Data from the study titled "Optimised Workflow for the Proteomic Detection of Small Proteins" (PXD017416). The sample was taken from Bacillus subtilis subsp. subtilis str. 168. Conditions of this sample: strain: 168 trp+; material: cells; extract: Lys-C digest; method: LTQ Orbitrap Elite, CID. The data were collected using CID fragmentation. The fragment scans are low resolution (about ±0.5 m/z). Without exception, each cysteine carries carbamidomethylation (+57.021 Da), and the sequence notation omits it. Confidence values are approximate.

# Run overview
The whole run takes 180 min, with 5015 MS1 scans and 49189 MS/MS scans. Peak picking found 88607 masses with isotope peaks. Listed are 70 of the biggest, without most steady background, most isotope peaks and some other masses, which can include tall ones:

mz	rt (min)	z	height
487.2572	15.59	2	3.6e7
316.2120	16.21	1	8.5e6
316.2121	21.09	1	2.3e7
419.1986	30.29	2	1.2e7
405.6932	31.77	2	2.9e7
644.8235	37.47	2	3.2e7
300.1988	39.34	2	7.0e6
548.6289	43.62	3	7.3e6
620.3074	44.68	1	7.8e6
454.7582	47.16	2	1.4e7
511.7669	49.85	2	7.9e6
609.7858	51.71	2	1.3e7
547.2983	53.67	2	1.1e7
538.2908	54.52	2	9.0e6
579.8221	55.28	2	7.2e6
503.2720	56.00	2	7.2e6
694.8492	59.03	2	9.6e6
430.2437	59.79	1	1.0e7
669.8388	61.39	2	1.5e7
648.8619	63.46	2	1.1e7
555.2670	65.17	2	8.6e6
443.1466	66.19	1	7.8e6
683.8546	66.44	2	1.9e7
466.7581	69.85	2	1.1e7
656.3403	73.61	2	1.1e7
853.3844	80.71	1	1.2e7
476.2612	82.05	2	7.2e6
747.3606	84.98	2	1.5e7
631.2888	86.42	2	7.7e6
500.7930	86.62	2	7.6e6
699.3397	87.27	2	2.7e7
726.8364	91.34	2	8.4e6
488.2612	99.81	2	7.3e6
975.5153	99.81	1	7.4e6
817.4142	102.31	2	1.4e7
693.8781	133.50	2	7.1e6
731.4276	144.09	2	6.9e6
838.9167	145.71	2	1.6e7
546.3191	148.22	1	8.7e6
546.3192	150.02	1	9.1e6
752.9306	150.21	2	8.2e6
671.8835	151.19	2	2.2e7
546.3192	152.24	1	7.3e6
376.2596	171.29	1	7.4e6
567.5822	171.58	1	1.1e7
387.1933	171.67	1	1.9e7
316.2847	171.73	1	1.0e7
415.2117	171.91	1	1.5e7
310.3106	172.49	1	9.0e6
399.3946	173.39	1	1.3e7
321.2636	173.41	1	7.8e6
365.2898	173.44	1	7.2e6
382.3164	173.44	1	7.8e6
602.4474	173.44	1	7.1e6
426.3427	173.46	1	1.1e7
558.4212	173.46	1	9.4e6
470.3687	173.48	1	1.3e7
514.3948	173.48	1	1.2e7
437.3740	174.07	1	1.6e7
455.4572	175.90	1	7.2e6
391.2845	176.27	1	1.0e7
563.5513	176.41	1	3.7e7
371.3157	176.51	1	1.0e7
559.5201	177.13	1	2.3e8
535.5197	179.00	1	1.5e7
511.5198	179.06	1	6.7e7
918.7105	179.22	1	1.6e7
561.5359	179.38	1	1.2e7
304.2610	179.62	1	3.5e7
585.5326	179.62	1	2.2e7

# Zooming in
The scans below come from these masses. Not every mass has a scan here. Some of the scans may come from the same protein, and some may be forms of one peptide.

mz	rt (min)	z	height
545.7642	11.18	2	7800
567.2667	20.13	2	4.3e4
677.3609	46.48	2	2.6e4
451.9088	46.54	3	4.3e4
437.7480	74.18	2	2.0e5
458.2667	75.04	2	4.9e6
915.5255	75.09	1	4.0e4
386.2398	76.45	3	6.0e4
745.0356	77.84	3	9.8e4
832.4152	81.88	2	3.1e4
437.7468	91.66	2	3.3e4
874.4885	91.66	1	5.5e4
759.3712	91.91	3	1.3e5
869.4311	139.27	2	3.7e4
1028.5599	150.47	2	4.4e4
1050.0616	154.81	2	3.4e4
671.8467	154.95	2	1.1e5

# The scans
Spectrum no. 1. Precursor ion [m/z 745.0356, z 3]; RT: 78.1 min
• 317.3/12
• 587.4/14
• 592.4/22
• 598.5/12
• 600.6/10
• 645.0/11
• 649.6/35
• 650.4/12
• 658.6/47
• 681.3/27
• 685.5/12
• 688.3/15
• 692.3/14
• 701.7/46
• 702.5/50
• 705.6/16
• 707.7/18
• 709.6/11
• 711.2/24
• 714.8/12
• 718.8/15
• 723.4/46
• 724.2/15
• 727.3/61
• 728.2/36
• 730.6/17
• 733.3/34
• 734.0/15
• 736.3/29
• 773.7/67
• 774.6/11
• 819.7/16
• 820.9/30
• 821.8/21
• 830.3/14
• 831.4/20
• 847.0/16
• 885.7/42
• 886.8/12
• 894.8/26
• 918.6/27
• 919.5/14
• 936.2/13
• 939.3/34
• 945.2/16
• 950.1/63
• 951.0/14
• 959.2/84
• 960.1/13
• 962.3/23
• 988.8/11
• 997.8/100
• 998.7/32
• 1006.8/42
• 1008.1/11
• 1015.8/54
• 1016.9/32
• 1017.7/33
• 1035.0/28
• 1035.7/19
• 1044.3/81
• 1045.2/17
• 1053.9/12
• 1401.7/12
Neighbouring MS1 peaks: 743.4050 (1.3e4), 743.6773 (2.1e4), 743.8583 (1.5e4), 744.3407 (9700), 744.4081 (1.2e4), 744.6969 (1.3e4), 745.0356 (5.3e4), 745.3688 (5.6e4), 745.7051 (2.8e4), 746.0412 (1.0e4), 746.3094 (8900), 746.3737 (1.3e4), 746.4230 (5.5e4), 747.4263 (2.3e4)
Assigned peaks:
* 959.2 = b17++
* 1044.3 = b19++
* 773.7 = y13++
* 950.1 = b17-H2O++
* 1015.8 = b18++
* 658.6 = b12++
* 723.4 = y12++
* 939.3 = y16++
* 820.9 = b15-H2O++
* 1035.0 = b19-H2O++
* 918.6 = y8
* 831.4 = y14++
* 945.2 = b9
* 688.3 = b7
* 830.3 = b15++
* 919.5 = y8 isotope
* 714.8 = b13++
* 317.3 = y3
* 988.8 = y17++
* 1008.1 = y18-H2O++
* 645.0 = y11++
Putative peptide: EAGVSEDTRVRDLTEEELGK (0.99)
From: Small ribosomal subunit protein uS13 (rpsM, P20282)

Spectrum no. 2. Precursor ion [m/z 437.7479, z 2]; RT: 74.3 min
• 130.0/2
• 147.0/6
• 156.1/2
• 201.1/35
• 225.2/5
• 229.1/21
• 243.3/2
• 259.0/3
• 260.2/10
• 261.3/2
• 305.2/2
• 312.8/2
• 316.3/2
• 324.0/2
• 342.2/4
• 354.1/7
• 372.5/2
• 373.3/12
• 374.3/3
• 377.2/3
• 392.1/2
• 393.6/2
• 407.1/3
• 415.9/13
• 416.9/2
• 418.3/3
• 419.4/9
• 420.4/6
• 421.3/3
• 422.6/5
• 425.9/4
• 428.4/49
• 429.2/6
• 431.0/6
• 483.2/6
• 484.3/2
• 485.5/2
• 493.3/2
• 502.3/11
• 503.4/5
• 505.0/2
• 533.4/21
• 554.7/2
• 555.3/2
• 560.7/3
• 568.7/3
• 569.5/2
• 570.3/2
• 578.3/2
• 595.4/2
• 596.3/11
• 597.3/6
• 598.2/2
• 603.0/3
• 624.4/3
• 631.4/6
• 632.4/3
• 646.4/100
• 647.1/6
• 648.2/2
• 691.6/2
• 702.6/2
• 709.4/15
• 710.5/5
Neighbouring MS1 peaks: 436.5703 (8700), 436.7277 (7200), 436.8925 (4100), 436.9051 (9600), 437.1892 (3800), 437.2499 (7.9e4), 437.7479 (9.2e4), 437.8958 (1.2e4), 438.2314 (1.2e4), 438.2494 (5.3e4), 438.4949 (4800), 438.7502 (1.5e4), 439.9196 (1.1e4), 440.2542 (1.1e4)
Assigned peaks:
* 428.4 = precursor-H2O++
* 709.4 = b6-H2O
* 373.3 = y3
* 502.3 = y4
* 596.3 = b5-H2O
* 260.2 = y2
* 354.1 = b3-H2O
* 631.4 = y5
* 483.2 = b4-H2O
* 597.3 = b5-H2O isotope
* 147.0 = y1
* 225.2 = b2-H2O
* 710.5 = b6-H2O isotope
* 503.4 = y4 isotope
* 374.3 = y3 isotope
* 632.4 = y5 isotope
Putative peptide: ELEELLK isolated at M+1 (0.75); or DIIDISAK (0.10); or none of these (0.15)
More than one peptide fits the precursor and some of the fragments.

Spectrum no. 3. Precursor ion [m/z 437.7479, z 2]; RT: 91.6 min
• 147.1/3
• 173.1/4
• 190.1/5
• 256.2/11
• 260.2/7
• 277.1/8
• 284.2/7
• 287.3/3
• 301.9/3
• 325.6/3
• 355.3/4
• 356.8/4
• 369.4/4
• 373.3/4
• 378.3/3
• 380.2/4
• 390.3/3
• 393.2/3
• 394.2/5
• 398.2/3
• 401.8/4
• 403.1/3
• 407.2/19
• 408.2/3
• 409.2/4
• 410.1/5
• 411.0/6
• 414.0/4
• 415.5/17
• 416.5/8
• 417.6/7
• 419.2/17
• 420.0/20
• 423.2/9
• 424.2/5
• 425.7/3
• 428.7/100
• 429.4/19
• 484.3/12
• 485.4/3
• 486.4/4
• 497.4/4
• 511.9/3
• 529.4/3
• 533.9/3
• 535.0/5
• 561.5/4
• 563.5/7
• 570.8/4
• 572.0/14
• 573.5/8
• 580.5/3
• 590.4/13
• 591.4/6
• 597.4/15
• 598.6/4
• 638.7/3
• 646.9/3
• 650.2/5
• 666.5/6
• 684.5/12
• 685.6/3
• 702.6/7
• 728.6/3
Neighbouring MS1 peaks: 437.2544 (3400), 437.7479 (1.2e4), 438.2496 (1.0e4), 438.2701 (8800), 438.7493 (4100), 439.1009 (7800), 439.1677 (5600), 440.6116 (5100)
Assigned peaks:
* 428.7 = precursor-H2O++
* 597.4 = b5-H2O or y5-H2O
* 484.3 = b4-H2O or y4-H2O
* 684.5 = y6-H2O
* 702.6 = y6
* 173.1 = b1
* 147.1 = y1
* 728.6 = b6
Putative peptide: [Carbamyl]-ESLELLK (0.85); or none of these (0.15)
From: Antilisterial bacteriocin subtilosin biosynthesis protein AlbA (albA, P71011)

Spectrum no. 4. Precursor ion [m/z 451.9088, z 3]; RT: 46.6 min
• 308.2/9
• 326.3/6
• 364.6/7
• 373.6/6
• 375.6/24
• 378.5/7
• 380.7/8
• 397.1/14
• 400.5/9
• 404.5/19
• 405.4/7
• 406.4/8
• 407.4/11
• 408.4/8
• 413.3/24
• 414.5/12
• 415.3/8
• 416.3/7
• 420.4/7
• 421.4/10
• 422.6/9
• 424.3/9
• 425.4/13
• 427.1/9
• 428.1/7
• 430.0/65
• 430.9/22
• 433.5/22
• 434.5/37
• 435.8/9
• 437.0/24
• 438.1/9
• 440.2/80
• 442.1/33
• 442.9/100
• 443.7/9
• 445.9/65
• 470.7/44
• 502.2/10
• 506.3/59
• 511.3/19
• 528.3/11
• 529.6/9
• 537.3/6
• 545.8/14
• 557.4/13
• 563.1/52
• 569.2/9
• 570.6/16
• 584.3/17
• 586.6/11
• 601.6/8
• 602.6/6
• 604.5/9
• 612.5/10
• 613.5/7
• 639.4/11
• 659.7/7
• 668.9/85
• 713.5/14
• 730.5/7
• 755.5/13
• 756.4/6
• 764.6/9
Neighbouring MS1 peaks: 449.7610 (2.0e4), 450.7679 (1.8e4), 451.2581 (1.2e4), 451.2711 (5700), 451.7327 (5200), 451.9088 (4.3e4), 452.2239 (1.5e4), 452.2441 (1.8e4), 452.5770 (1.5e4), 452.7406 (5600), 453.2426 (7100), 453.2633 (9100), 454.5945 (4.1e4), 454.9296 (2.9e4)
Assigned peaks:
* 442.9 = b8++
* 445.9 = precursor-H2O+++
* 506.3 = y9++
* 563.1 = y10++
* 470.7 = y8++
* 413.3 = y7++
* 511.3 = b9++ or b5-H2O
* 584.3 = y5
* 604.5 = b11++ or y11-H2O++
* 326.3 = b3-NH3
Putative peptide: QTLADQINHSVK (0.99)
From: Polyketide biosynthesis malonyl CoA-acyl carrier protein transacylase PksC (pksC, O34825)

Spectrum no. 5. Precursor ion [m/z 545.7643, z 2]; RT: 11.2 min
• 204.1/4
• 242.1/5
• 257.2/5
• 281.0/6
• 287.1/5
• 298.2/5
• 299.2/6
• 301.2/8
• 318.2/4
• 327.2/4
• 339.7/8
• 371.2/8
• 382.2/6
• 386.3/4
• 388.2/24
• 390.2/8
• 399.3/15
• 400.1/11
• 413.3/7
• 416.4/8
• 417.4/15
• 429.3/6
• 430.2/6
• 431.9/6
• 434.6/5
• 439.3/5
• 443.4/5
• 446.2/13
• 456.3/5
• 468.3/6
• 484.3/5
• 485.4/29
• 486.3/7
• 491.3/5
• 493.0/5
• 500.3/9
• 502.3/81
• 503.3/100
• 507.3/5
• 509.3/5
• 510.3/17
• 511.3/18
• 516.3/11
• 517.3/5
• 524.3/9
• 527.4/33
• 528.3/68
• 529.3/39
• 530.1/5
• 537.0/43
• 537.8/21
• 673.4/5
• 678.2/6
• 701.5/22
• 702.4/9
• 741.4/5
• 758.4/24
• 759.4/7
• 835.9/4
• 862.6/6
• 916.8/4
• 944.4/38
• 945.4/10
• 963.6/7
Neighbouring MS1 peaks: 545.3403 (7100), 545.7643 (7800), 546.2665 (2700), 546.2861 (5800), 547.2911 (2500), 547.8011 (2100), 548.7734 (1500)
Assigned peaks:
* 537.0 = precursor-H2O++
* 944.4 = b9
* 758.4 = b8
* 701.5 = b7
* 945.4 = b9 isotope
* 500.3 = y5-H2O
* 702.4 = b7 isotope
* 390.2 = y3
* 413.3 = b4
* 759.4 = b8 isotope
* 678.2 = y6
* 299.2 = b3
* 673.4 = a7
* 741.4 = b8-NH3
Putative peptide: RAANCGAGWK (0.98)
From: Antilisterial bacteriocin subtilosin biosynthesis protein AlbA (albA, P71011)

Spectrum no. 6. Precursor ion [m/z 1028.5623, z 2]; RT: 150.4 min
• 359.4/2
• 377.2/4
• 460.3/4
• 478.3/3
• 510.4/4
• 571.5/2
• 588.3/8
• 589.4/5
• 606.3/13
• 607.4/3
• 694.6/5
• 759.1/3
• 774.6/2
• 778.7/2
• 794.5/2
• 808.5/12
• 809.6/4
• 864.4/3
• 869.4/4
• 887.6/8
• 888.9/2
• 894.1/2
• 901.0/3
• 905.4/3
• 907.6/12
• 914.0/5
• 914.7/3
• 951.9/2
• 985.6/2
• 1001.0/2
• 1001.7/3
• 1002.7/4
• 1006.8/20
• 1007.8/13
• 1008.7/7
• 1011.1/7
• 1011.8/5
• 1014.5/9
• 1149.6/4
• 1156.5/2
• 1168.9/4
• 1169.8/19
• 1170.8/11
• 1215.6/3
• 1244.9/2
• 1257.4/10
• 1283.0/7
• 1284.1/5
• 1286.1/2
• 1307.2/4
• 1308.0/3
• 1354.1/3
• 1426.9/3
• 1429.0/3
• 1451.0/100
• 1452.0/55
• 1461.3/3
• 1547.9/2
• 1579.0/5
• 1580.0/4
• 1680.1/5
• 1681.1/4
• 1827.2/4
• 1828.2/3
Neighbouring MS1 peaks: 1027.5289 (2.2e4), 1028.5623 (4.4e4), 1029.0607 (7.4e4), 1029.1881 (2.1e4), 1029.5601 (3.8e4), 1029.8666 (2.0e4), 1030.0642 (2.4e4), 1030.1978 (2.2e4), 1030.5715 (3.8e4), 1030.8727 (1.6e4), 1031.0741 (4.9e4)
Assigned peaks:
* 1451.0 = y13
* 1452.0 = y13 isotope
* 1006.8 = y9
* 1169.8 = y10
* 1007.8 = y9 isotope
* 606.3 = b5
* 808.5 = y7
* 907.6 = y8
* 1170.8 = y10 isotope
* 588.3 = b5-H2O
* 887.6 = b8
* 1283.0 = y11
* 1680.1 = y15
* 1579.0 = y14
* 694.6 = y6
* 1284.1 = y11 isotope
* 460.3 = b4-H2O
* 1681.1 = y15 isotope
* 377.2 = b3
* 1827.2 = y16
* 510.4 = y4
* 1580.0 = y14 isotope
* 809.6 = y7 isotope
* 1149.6 = b10
* 478.3 = b4
* 1828.2 = y16 isotope
* 1354.1 = y12
* 607.4 = b5 isotope
* 359.4 = b3-H2O
* 774.6 = b7
Putative peptide: TQFTQPALYVVNALSYLK (0.99)
From: Polyketide biosynthesis malonyl CoA-acyl carrier protein transacylase PksC (pksC, O34825)

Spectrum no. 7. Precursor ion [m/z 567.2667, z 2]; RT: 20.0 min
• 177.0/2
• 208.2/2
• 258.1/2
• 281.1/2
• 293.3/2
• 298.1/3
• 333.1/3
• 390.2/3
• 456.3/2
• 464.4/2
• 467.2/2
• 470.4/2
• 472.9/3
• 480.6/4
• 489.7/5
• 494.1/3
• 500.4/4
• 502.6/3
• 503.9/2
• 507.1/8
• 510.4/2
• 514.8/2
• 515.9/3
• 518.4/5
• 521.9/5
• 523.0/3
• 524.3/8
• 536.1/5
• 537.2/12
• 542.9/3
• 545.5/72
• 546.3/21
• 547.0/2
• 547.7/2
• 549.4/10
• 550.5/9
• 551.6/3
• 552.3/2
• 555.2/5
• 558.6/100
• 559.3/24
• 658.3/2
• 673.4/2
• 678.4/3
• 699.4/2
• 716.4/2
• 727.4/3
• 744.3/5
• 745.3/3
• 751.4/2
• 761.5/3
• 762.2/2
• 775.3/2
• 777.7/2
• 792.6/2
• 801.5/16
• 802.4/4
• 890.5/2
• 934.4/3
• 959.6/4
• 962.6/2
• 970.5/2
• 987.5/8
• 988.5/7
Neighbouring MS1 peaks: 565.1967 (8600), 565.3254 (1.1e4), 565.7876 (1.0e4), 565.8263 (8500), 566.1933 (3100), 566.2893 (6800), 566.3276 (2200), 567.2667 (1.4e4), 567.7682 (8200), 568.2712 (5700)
Compared with scan 5, the neutral mass is about 43.00 Da heavier. The peaks in common include that scan's y3 and y6. Shifted by that mass: that scan's b7 to 744.3, b8 to 801.5, b9 to 987.5.
Assigned peaks:
* 558.6 = precursor-H2O++
* 801.5 = b8
* 987.5 = b9
* 744.3 = b7
* 518.4 = y5
* 802.4 = b8 isotope
* 934.4 = y9
* 727.4 = b7-NH3
* 390.2 = y3
* 745.3 = b7 isotope
* 333.1 = y2
* 678.4 = y6
* 673.4 = b6
* 970.5 = b9-NH3
Putative peptide: [Carbamyl]-RAANCGAGWK (0.85); or none of these (0.15)
From: Antilisterial bacteriocin subtilosin biosynthesis protein AlbA (albA, P71011)

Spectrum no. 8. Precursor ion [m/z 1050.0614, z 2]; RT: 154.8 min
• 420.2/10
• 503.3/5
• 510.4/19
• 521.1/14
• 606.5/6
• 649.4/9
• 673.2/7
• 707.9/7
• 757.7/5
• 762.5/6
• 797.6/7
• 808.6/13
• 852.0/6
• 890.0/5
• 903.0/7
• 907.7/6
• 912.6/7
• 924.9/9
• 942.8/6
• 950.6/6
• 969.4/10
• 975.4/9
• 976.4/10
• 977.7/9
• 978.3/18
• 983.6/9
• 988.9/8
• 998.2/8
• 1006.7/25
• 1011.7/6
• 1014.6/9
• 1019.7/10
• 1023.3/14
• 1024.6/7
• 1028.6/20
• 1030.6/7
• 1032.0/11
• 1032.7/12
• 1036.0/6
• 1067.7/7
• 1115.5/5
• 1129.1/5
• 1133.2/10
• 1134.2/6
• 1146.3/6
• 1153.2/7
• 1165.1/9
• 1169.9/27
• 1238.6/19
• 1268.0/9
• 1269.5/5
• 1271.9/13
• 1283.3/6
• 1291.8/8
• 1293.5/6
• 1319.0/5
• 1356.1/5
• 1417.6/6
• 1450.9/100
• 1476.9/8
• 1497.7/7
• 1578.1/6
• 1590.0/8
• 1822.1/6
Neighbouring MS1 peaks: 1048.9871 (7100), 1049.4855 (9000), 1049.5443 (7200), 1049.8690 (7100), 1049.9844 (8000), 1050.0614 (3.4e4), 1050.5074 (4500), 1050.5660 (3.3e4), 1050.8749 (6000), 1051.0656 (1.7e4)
Compared with scan 6, the neutral mass is about 43.00 Da heavier. The peaks in common include that scan's y4, y7, y8, y9, y10 and y13. Moved by the same mass: that scan's b3 to 420.2, b5 to 649.4.
Assigned peaks:
* 1450.9 = y13
* 1169.9 = y10
* 1006.7 = y9
* 510.4 = y4
* 978.3 = y17++
* 808.6 = y7
* 969.4 = y17-H2O++
* 420.2 = b3
* 649.4 = b5
* 1291.8 = b11
* 1476.9 = b13
* 1590.0 = b14
* 912.6 = b8-H2O
* 907.7 = y8
* 1822.1 = b16-H2O
* 606.5 = y5-NH3
* 503.3 = b4-H2O
Putative peptide: [Carbamyl]-TQFTQPALYVVNALSYLK (0.90)
From: Polyketide biosynthesis malonyl CoA-acyl carrier protein transacylase PksC (pksC, O34825)

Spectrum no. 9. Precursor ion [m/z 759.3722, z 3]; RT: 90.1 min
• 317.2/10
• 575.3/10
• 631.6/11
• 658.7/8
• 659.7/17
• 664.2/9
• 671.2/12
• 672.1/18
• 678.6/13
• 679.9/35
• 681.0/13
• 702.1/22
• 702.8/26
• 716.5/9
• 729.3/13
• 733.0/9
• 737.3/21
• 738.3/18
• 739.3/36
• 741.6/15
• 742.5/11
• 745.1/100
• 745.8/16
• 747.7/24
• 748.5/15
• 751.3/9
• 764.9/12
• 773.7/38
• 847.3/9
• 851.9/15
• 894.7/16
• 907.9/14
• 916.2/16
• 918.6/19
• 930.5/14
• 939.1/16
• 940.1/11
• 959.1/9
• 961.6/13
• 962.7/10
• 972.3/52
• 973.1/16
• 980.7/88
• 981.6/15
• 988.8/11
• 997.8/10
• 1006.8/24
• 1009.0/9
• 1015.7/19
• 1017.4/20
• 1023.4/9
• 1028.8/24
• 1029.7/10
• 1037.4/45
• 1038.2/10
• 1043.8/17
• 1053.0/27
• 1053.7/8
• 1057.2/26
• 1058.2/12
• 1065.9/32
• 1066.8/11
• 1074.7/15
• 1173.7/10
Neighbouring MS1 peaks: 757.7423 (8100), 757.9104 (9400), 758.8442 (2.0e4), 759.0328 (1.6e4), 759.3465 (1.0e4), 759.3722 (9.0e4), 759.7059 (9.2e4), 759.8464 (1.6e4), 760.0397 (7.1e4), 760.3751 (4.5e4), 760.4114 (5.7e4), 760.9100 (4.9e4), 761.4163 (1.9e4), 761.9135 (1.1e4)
Relative to scan 1, the neutral mass is about 43.01 Da heavier. Shared peaks include that scan's y3, y8, y13++, y16++ and y17++. Moved by the same mass, divided by the ion's charge: scan 1's b12++ to 679.9, b17++ to 980.7, b18++ to 1037.4, b19++ to 1065.9.
Assigned peaks:
* 980.7 = b17++
* 1037.4 = b18++
* 773.7 = y13++
* 679.9 = b12++
* 1065.9 = b19++
* 1017.4 = y18++
* 918.6 = y8
* 916.2 = b16++
* 939.1 = y16++
* 988.8 = y17++
* 575.3 = y5
* 317.2 = y3
Putative peptide: [Carbamyl]-EAGVSEDTRVRDLTEEELGK (0.75); or none of these (0.25)
From: Small ribosomal subunit protein uS13 (rpsM, P20282), if the peptide is right

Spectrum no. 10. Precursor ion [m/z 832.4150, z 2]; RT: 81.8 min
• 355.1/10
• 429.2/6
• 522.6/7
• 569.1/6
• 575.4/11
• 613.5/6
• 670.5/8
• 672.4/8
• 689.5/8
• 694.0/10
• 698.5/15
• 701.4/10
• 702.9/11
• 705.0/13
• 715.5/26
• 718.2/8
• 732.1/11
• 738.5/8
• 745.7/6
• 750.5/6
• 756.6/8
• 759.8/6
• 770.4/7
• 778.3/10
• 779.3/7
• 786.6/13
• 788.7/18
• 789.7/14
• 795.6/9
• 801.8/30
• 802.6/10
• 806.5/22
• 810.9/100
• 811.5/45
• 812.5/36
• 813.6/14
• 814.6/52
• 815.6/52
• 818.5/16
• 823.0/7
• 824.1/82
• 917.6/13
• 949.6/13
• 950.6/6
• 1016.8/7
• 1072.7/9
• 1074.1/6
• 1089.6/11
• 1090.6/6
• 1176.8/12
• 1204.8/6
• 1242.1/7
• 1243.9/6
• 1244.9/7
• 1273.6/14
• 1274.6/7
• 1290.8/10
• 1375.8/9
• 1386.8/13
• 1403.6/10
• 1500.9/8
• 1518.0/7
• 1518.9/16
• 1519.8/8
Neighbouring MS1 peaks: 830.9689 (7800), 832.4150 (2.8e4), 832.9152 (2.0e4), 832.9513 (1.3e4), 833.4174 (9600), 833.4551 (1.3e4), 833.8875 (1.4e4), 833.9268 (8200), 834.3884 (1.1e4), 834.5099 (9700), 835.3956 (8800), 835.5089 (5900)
Assigned peaks:
* 811.5 = b6-H2O
* 715.5 = b5
* 818.5 = y7-NH3
* 698.5 = b5-NH3
* 1273.6 = b10-NH3
* 949.6 = y8
* 1386.8 = b11-NH3
* 1089.6 = b8
* 575.4 = y5
* 1290.8 = b10
* 1072.7 = b8-NH3
* 1375.8 = a11
* 738.5 = y6
* 1518.0 = b12
* 1274.6 = b10-NH3 isotope
* 1090.6 = b8 isotope
* 950.6 = y8 isotope
Putative peptide: [Carbamyl]-RLCLENPYSNLNK (0.50); or none of these (0.50)
From: Polyketide biosynthesis malonyl CoA-acyl carrier protein transacylase PksC (pksC, O34825), if the peptide is right

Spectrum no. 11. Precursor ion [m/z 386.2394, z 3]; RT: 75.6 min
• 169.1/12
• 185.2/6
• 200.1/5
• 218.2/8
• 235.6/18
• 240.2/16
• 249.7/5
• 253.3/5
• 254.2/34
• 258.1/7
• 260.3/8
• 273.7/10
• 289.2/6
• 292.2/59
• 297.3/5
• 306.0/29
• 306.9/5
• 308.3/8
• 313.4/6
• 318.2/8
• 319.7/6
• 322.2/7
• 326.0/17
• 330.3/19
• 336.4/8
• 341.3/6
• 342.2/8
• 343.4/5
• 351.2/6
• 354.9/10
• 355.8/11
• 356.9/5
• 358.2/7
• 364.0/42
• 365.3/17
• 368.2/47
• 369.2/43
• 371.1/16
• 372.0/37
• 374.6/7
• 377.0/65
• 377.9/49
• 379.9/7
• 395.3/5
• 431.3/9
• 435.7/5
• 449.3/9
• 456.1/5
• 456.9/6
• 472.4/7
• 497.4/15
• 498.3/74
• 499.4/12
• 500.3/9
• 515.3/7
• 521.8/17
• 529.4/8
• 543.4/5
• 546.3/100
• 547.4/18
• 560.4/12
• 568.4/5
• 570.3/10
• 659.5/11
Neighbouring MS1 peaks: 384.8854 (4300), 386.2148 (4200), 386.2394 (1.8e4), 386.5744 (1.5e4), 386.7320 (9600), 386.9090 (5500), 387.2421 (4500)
Assigned peaks:
* 546.3 = y4
* 498.3 = b4
* 368.2 = b3-NH3
* 364.0 = b6++
* 330.3 = y5++
* 547.4 = y4 isotope
* 499.4 = b4 isotope
* 659.5 = y5
* 354.9 = b6-H2O++
* 273.7 = y4++
* 449.3 = b7++
* 431.3 = y3
* 260.3 = y2
* 249.7 = b4++
Putative peptide: IRDIIDK[Carbamyl]LK (0.85); or none of these (0.15)
From: Small ribosomal subunit protein uS13 (rpsM, P20282)

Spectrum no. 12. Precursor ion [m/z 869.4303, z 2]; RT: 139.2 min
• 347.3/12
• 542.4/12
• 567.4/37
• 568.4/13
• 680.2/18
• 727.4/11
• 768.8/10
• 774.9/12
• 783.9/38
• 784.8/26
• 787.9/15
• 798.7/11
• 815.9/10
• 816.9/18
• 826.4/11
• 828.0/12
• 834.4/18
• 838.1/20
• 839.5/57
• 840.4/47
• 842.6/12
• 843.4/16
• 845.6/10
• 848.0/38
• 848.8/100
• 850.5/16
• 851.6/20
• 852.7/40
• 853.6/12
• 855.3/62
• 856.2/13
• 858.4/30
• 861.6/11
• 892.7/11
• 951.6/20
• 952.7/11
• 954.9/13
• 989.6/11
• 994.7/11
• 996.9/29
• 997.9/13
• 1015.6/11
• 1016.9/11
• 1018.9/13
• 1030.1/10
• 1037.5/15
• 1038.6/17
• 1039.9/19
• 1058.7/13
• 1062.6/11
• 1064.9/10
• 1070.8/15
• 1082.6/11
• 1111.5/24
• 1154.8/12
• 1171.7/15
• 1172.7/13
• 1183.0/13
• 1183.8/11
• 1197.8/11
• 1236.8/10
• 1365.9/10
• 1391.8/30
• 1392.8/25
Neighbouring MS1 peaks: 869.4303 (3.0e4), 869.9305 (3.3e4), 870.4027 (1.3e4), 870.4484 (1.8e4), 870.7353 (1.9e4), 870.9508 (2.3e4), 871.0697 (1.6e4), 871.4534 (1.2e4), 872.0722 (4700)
Assigned peaks:
* 783.9 = y14++
* 567.4 = y5
* 1391.8 = b12
* 1392.8 = b12 isotope
* 680.2 = y6
* 1037.5 = y9
* 1171.7 = b10
* 568.4 = y5 isotope
* 1058.7 = b9
* 1172.7 = b10 isotope
* 347.3 = y3
* 1236.8 = y11
Putative peptide: [Carbamyl]-ELTDQADEILGYSIK (0.35); or none of these (0.65)
From: Polyketide biosynthesis malonyl CoA-acyl carrier protein transacylase PksC (pksC, O34825), if the peptide is right

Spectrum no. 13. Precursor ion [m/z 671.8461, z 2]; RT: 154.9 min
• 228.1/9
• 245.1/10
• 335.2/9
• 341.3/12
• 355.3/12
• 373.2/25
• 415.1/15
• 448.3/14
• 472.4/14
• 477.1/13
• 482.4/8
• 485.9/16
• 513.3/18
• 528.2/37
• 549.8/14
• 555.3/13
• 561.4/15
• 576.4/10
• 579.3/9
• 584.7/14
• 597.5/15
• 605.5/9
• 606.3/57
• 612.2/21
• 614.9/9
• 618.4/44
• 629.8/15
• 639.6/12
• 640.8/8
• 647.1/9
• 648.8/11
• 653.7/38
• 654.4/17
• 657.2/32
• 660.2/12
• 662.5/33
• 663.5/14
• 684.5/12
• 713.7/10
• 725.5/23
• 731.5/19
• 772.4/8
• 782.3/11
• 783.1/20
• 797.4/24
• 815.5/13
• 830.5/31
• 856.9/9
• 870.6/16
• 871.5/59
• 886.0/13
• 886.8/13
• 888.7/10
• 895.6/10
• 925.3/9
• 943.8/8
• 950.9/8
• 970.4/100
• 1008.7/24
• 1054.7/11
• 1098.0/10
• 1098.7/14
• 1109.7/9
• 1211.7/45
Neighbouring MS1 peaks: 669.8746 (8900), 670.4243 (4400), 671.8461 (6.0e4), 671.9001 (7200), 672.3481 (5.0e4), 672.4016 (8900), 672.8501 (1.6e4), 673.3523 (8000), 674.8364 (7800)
Assigned peaks:
* 970.4 = b8
* 871.5 = b7
* 1211.7 = b10
* 528.2 = b4
* 662.5 = precursor-H2O++
* 657.2 = b5
* 373.2 = y3
* 797.4 = y7-H2O
* 415.1 = b3
* 472.4 = y4
* 815.5 = y7
* 355.3 = y3-H2O
* 245.1 = y2
Putative peptide: [Carbamyl]-NEQLEDVVQLI (0.90)
From: Antilisterial bacteriocin subtilosin biosynthesis protein AlbA (albA, P71011)

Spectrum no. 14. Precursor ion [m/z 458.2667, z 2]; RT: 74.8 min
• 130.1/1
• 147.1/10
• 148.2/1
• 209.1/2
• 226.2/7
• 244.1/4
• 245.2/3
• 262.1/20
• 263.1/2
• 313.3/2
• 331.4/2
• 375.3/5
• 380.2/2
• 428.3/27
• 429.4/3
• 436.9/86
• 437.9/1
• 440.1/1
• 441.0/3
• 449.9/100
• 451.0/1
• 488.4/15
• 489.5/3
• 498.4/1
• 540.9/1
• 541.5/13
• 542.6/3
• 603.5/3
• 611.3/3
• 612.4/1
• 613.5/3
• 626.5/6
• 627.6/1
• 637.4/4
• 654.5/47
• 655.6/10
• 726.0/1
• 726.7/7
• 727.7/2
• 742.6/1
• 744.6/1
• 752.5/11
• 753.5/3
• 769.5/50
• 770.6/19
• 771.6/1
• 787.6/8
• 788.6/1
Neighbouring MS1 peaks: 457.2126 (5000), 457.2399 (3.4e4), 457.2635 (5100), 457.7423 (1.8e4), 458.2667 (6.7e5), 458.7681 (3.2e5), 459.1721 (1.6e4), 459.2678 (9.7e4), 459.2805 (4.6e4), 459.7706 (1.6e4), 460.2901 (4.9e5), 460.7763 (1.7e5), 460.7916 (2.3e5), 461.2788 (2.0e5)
Assigned peaks:
* 769.5 = b6
* 654.5 = b5
* 428.3 = b3
* 262.1 = y2
* 770.6 = b6 isotope
* 488.4 = y4
* 541.5 = b4
* 752.5 = b6-NH3
* 655.6 = b5 isotope
* 147.1 = y1
* 626.5 = a5
* 375.3 = y3
* 244.1 = y2-H2O
* 637.4 = b5-NH3
* 489.5 = y4 isotope
* 753.5 = b6-NH3 isotope
* 429.4 = b3 isotope
* 603.5 = y5
* 542.6 = b4 isotope
* 313.3 = b2
Putative peptide: [Carbamyl]-IRDIIDK (0.85); or none of these (0.15)
From: Small ribosomal subunit protein uS13 (rpsM, P20282) (or a close relative)

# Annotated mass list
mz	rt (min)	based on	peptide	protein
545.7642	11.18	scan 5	RAANCGAGWK	albA
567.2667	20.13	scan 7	[Carbamyl]-RAANCGAGWK	albA
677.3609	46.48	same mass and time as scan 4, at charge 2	QTLADQINHSVK	pksC
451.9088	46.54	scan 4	QTLADQINHSVK	pksC
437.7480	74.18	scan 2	ELEELLK isolated at M+1 (uncertain)	-
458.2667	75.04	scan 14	[Carbamyl]-IRDIIDK	rpsM (or a close relative)
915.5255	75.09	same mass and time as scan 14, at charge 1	[Carbamyl]-IRDIIDK	rpsM (or a close relative)
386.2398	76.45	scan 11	IRDIIDK[Carbamyl]LK	rpsM
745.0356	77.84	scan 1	EAGVSEDTRVRDLTEEELGK	rpsM
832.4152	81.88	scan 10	[Carbamyl]-RLCLENPYSNLNK (uncertain)	pksC, if the peptide is right
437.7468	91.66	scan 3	[Carbamyl]-ESLELLK	albA
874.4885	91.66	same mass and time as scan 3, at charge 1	[Carbamyl]-ESLELLK	albA
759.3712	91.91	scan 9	[Carbamyl]-EAGVSEDTRVRDLTEEELGK (uncertain)	rpsM, if the peptide is right
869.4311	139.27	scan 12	[Carbamyl]-ELTDQADEILGYSIK (only a guess)	pksC, if the peptide is right
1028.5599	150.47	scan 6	TQFTQPALYVVNALSYLK	pksC
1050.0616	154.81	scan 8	[Carbamyl]-TQFTQPALYVVNALSYLK	pksC
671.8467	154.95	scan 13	[Carbamyl]-NEQLEDVVQLI	albA

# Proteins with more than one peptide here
- Scans 1, 11 and 14: 3 peptides of Small ribosomal subunit protein uS13 (rpsM, P20282). These scans cover residues 36-64 of its 121 residues. 1 of the peptides could also come from a close relative. Scan 9 may belong here too.
- Scans 3, 5, 7 and 13: 3 peptides of Antilisterial bacteriocin subtilosin biosynthesis protein AlbA (albA, P71011). These scans cover residues 207-213, 340-349 and 438-448 of its 448 residues.
- Scans 4, 6 and 8: 2 peptides of Polyketide biosynthesis malonyl CoA-acyl carrier protein transacylase PksC (pksC, O34825). These scans cover residues 54-71 and 236-247 of its 288 residues. Scans 10 and 12 may belong here too.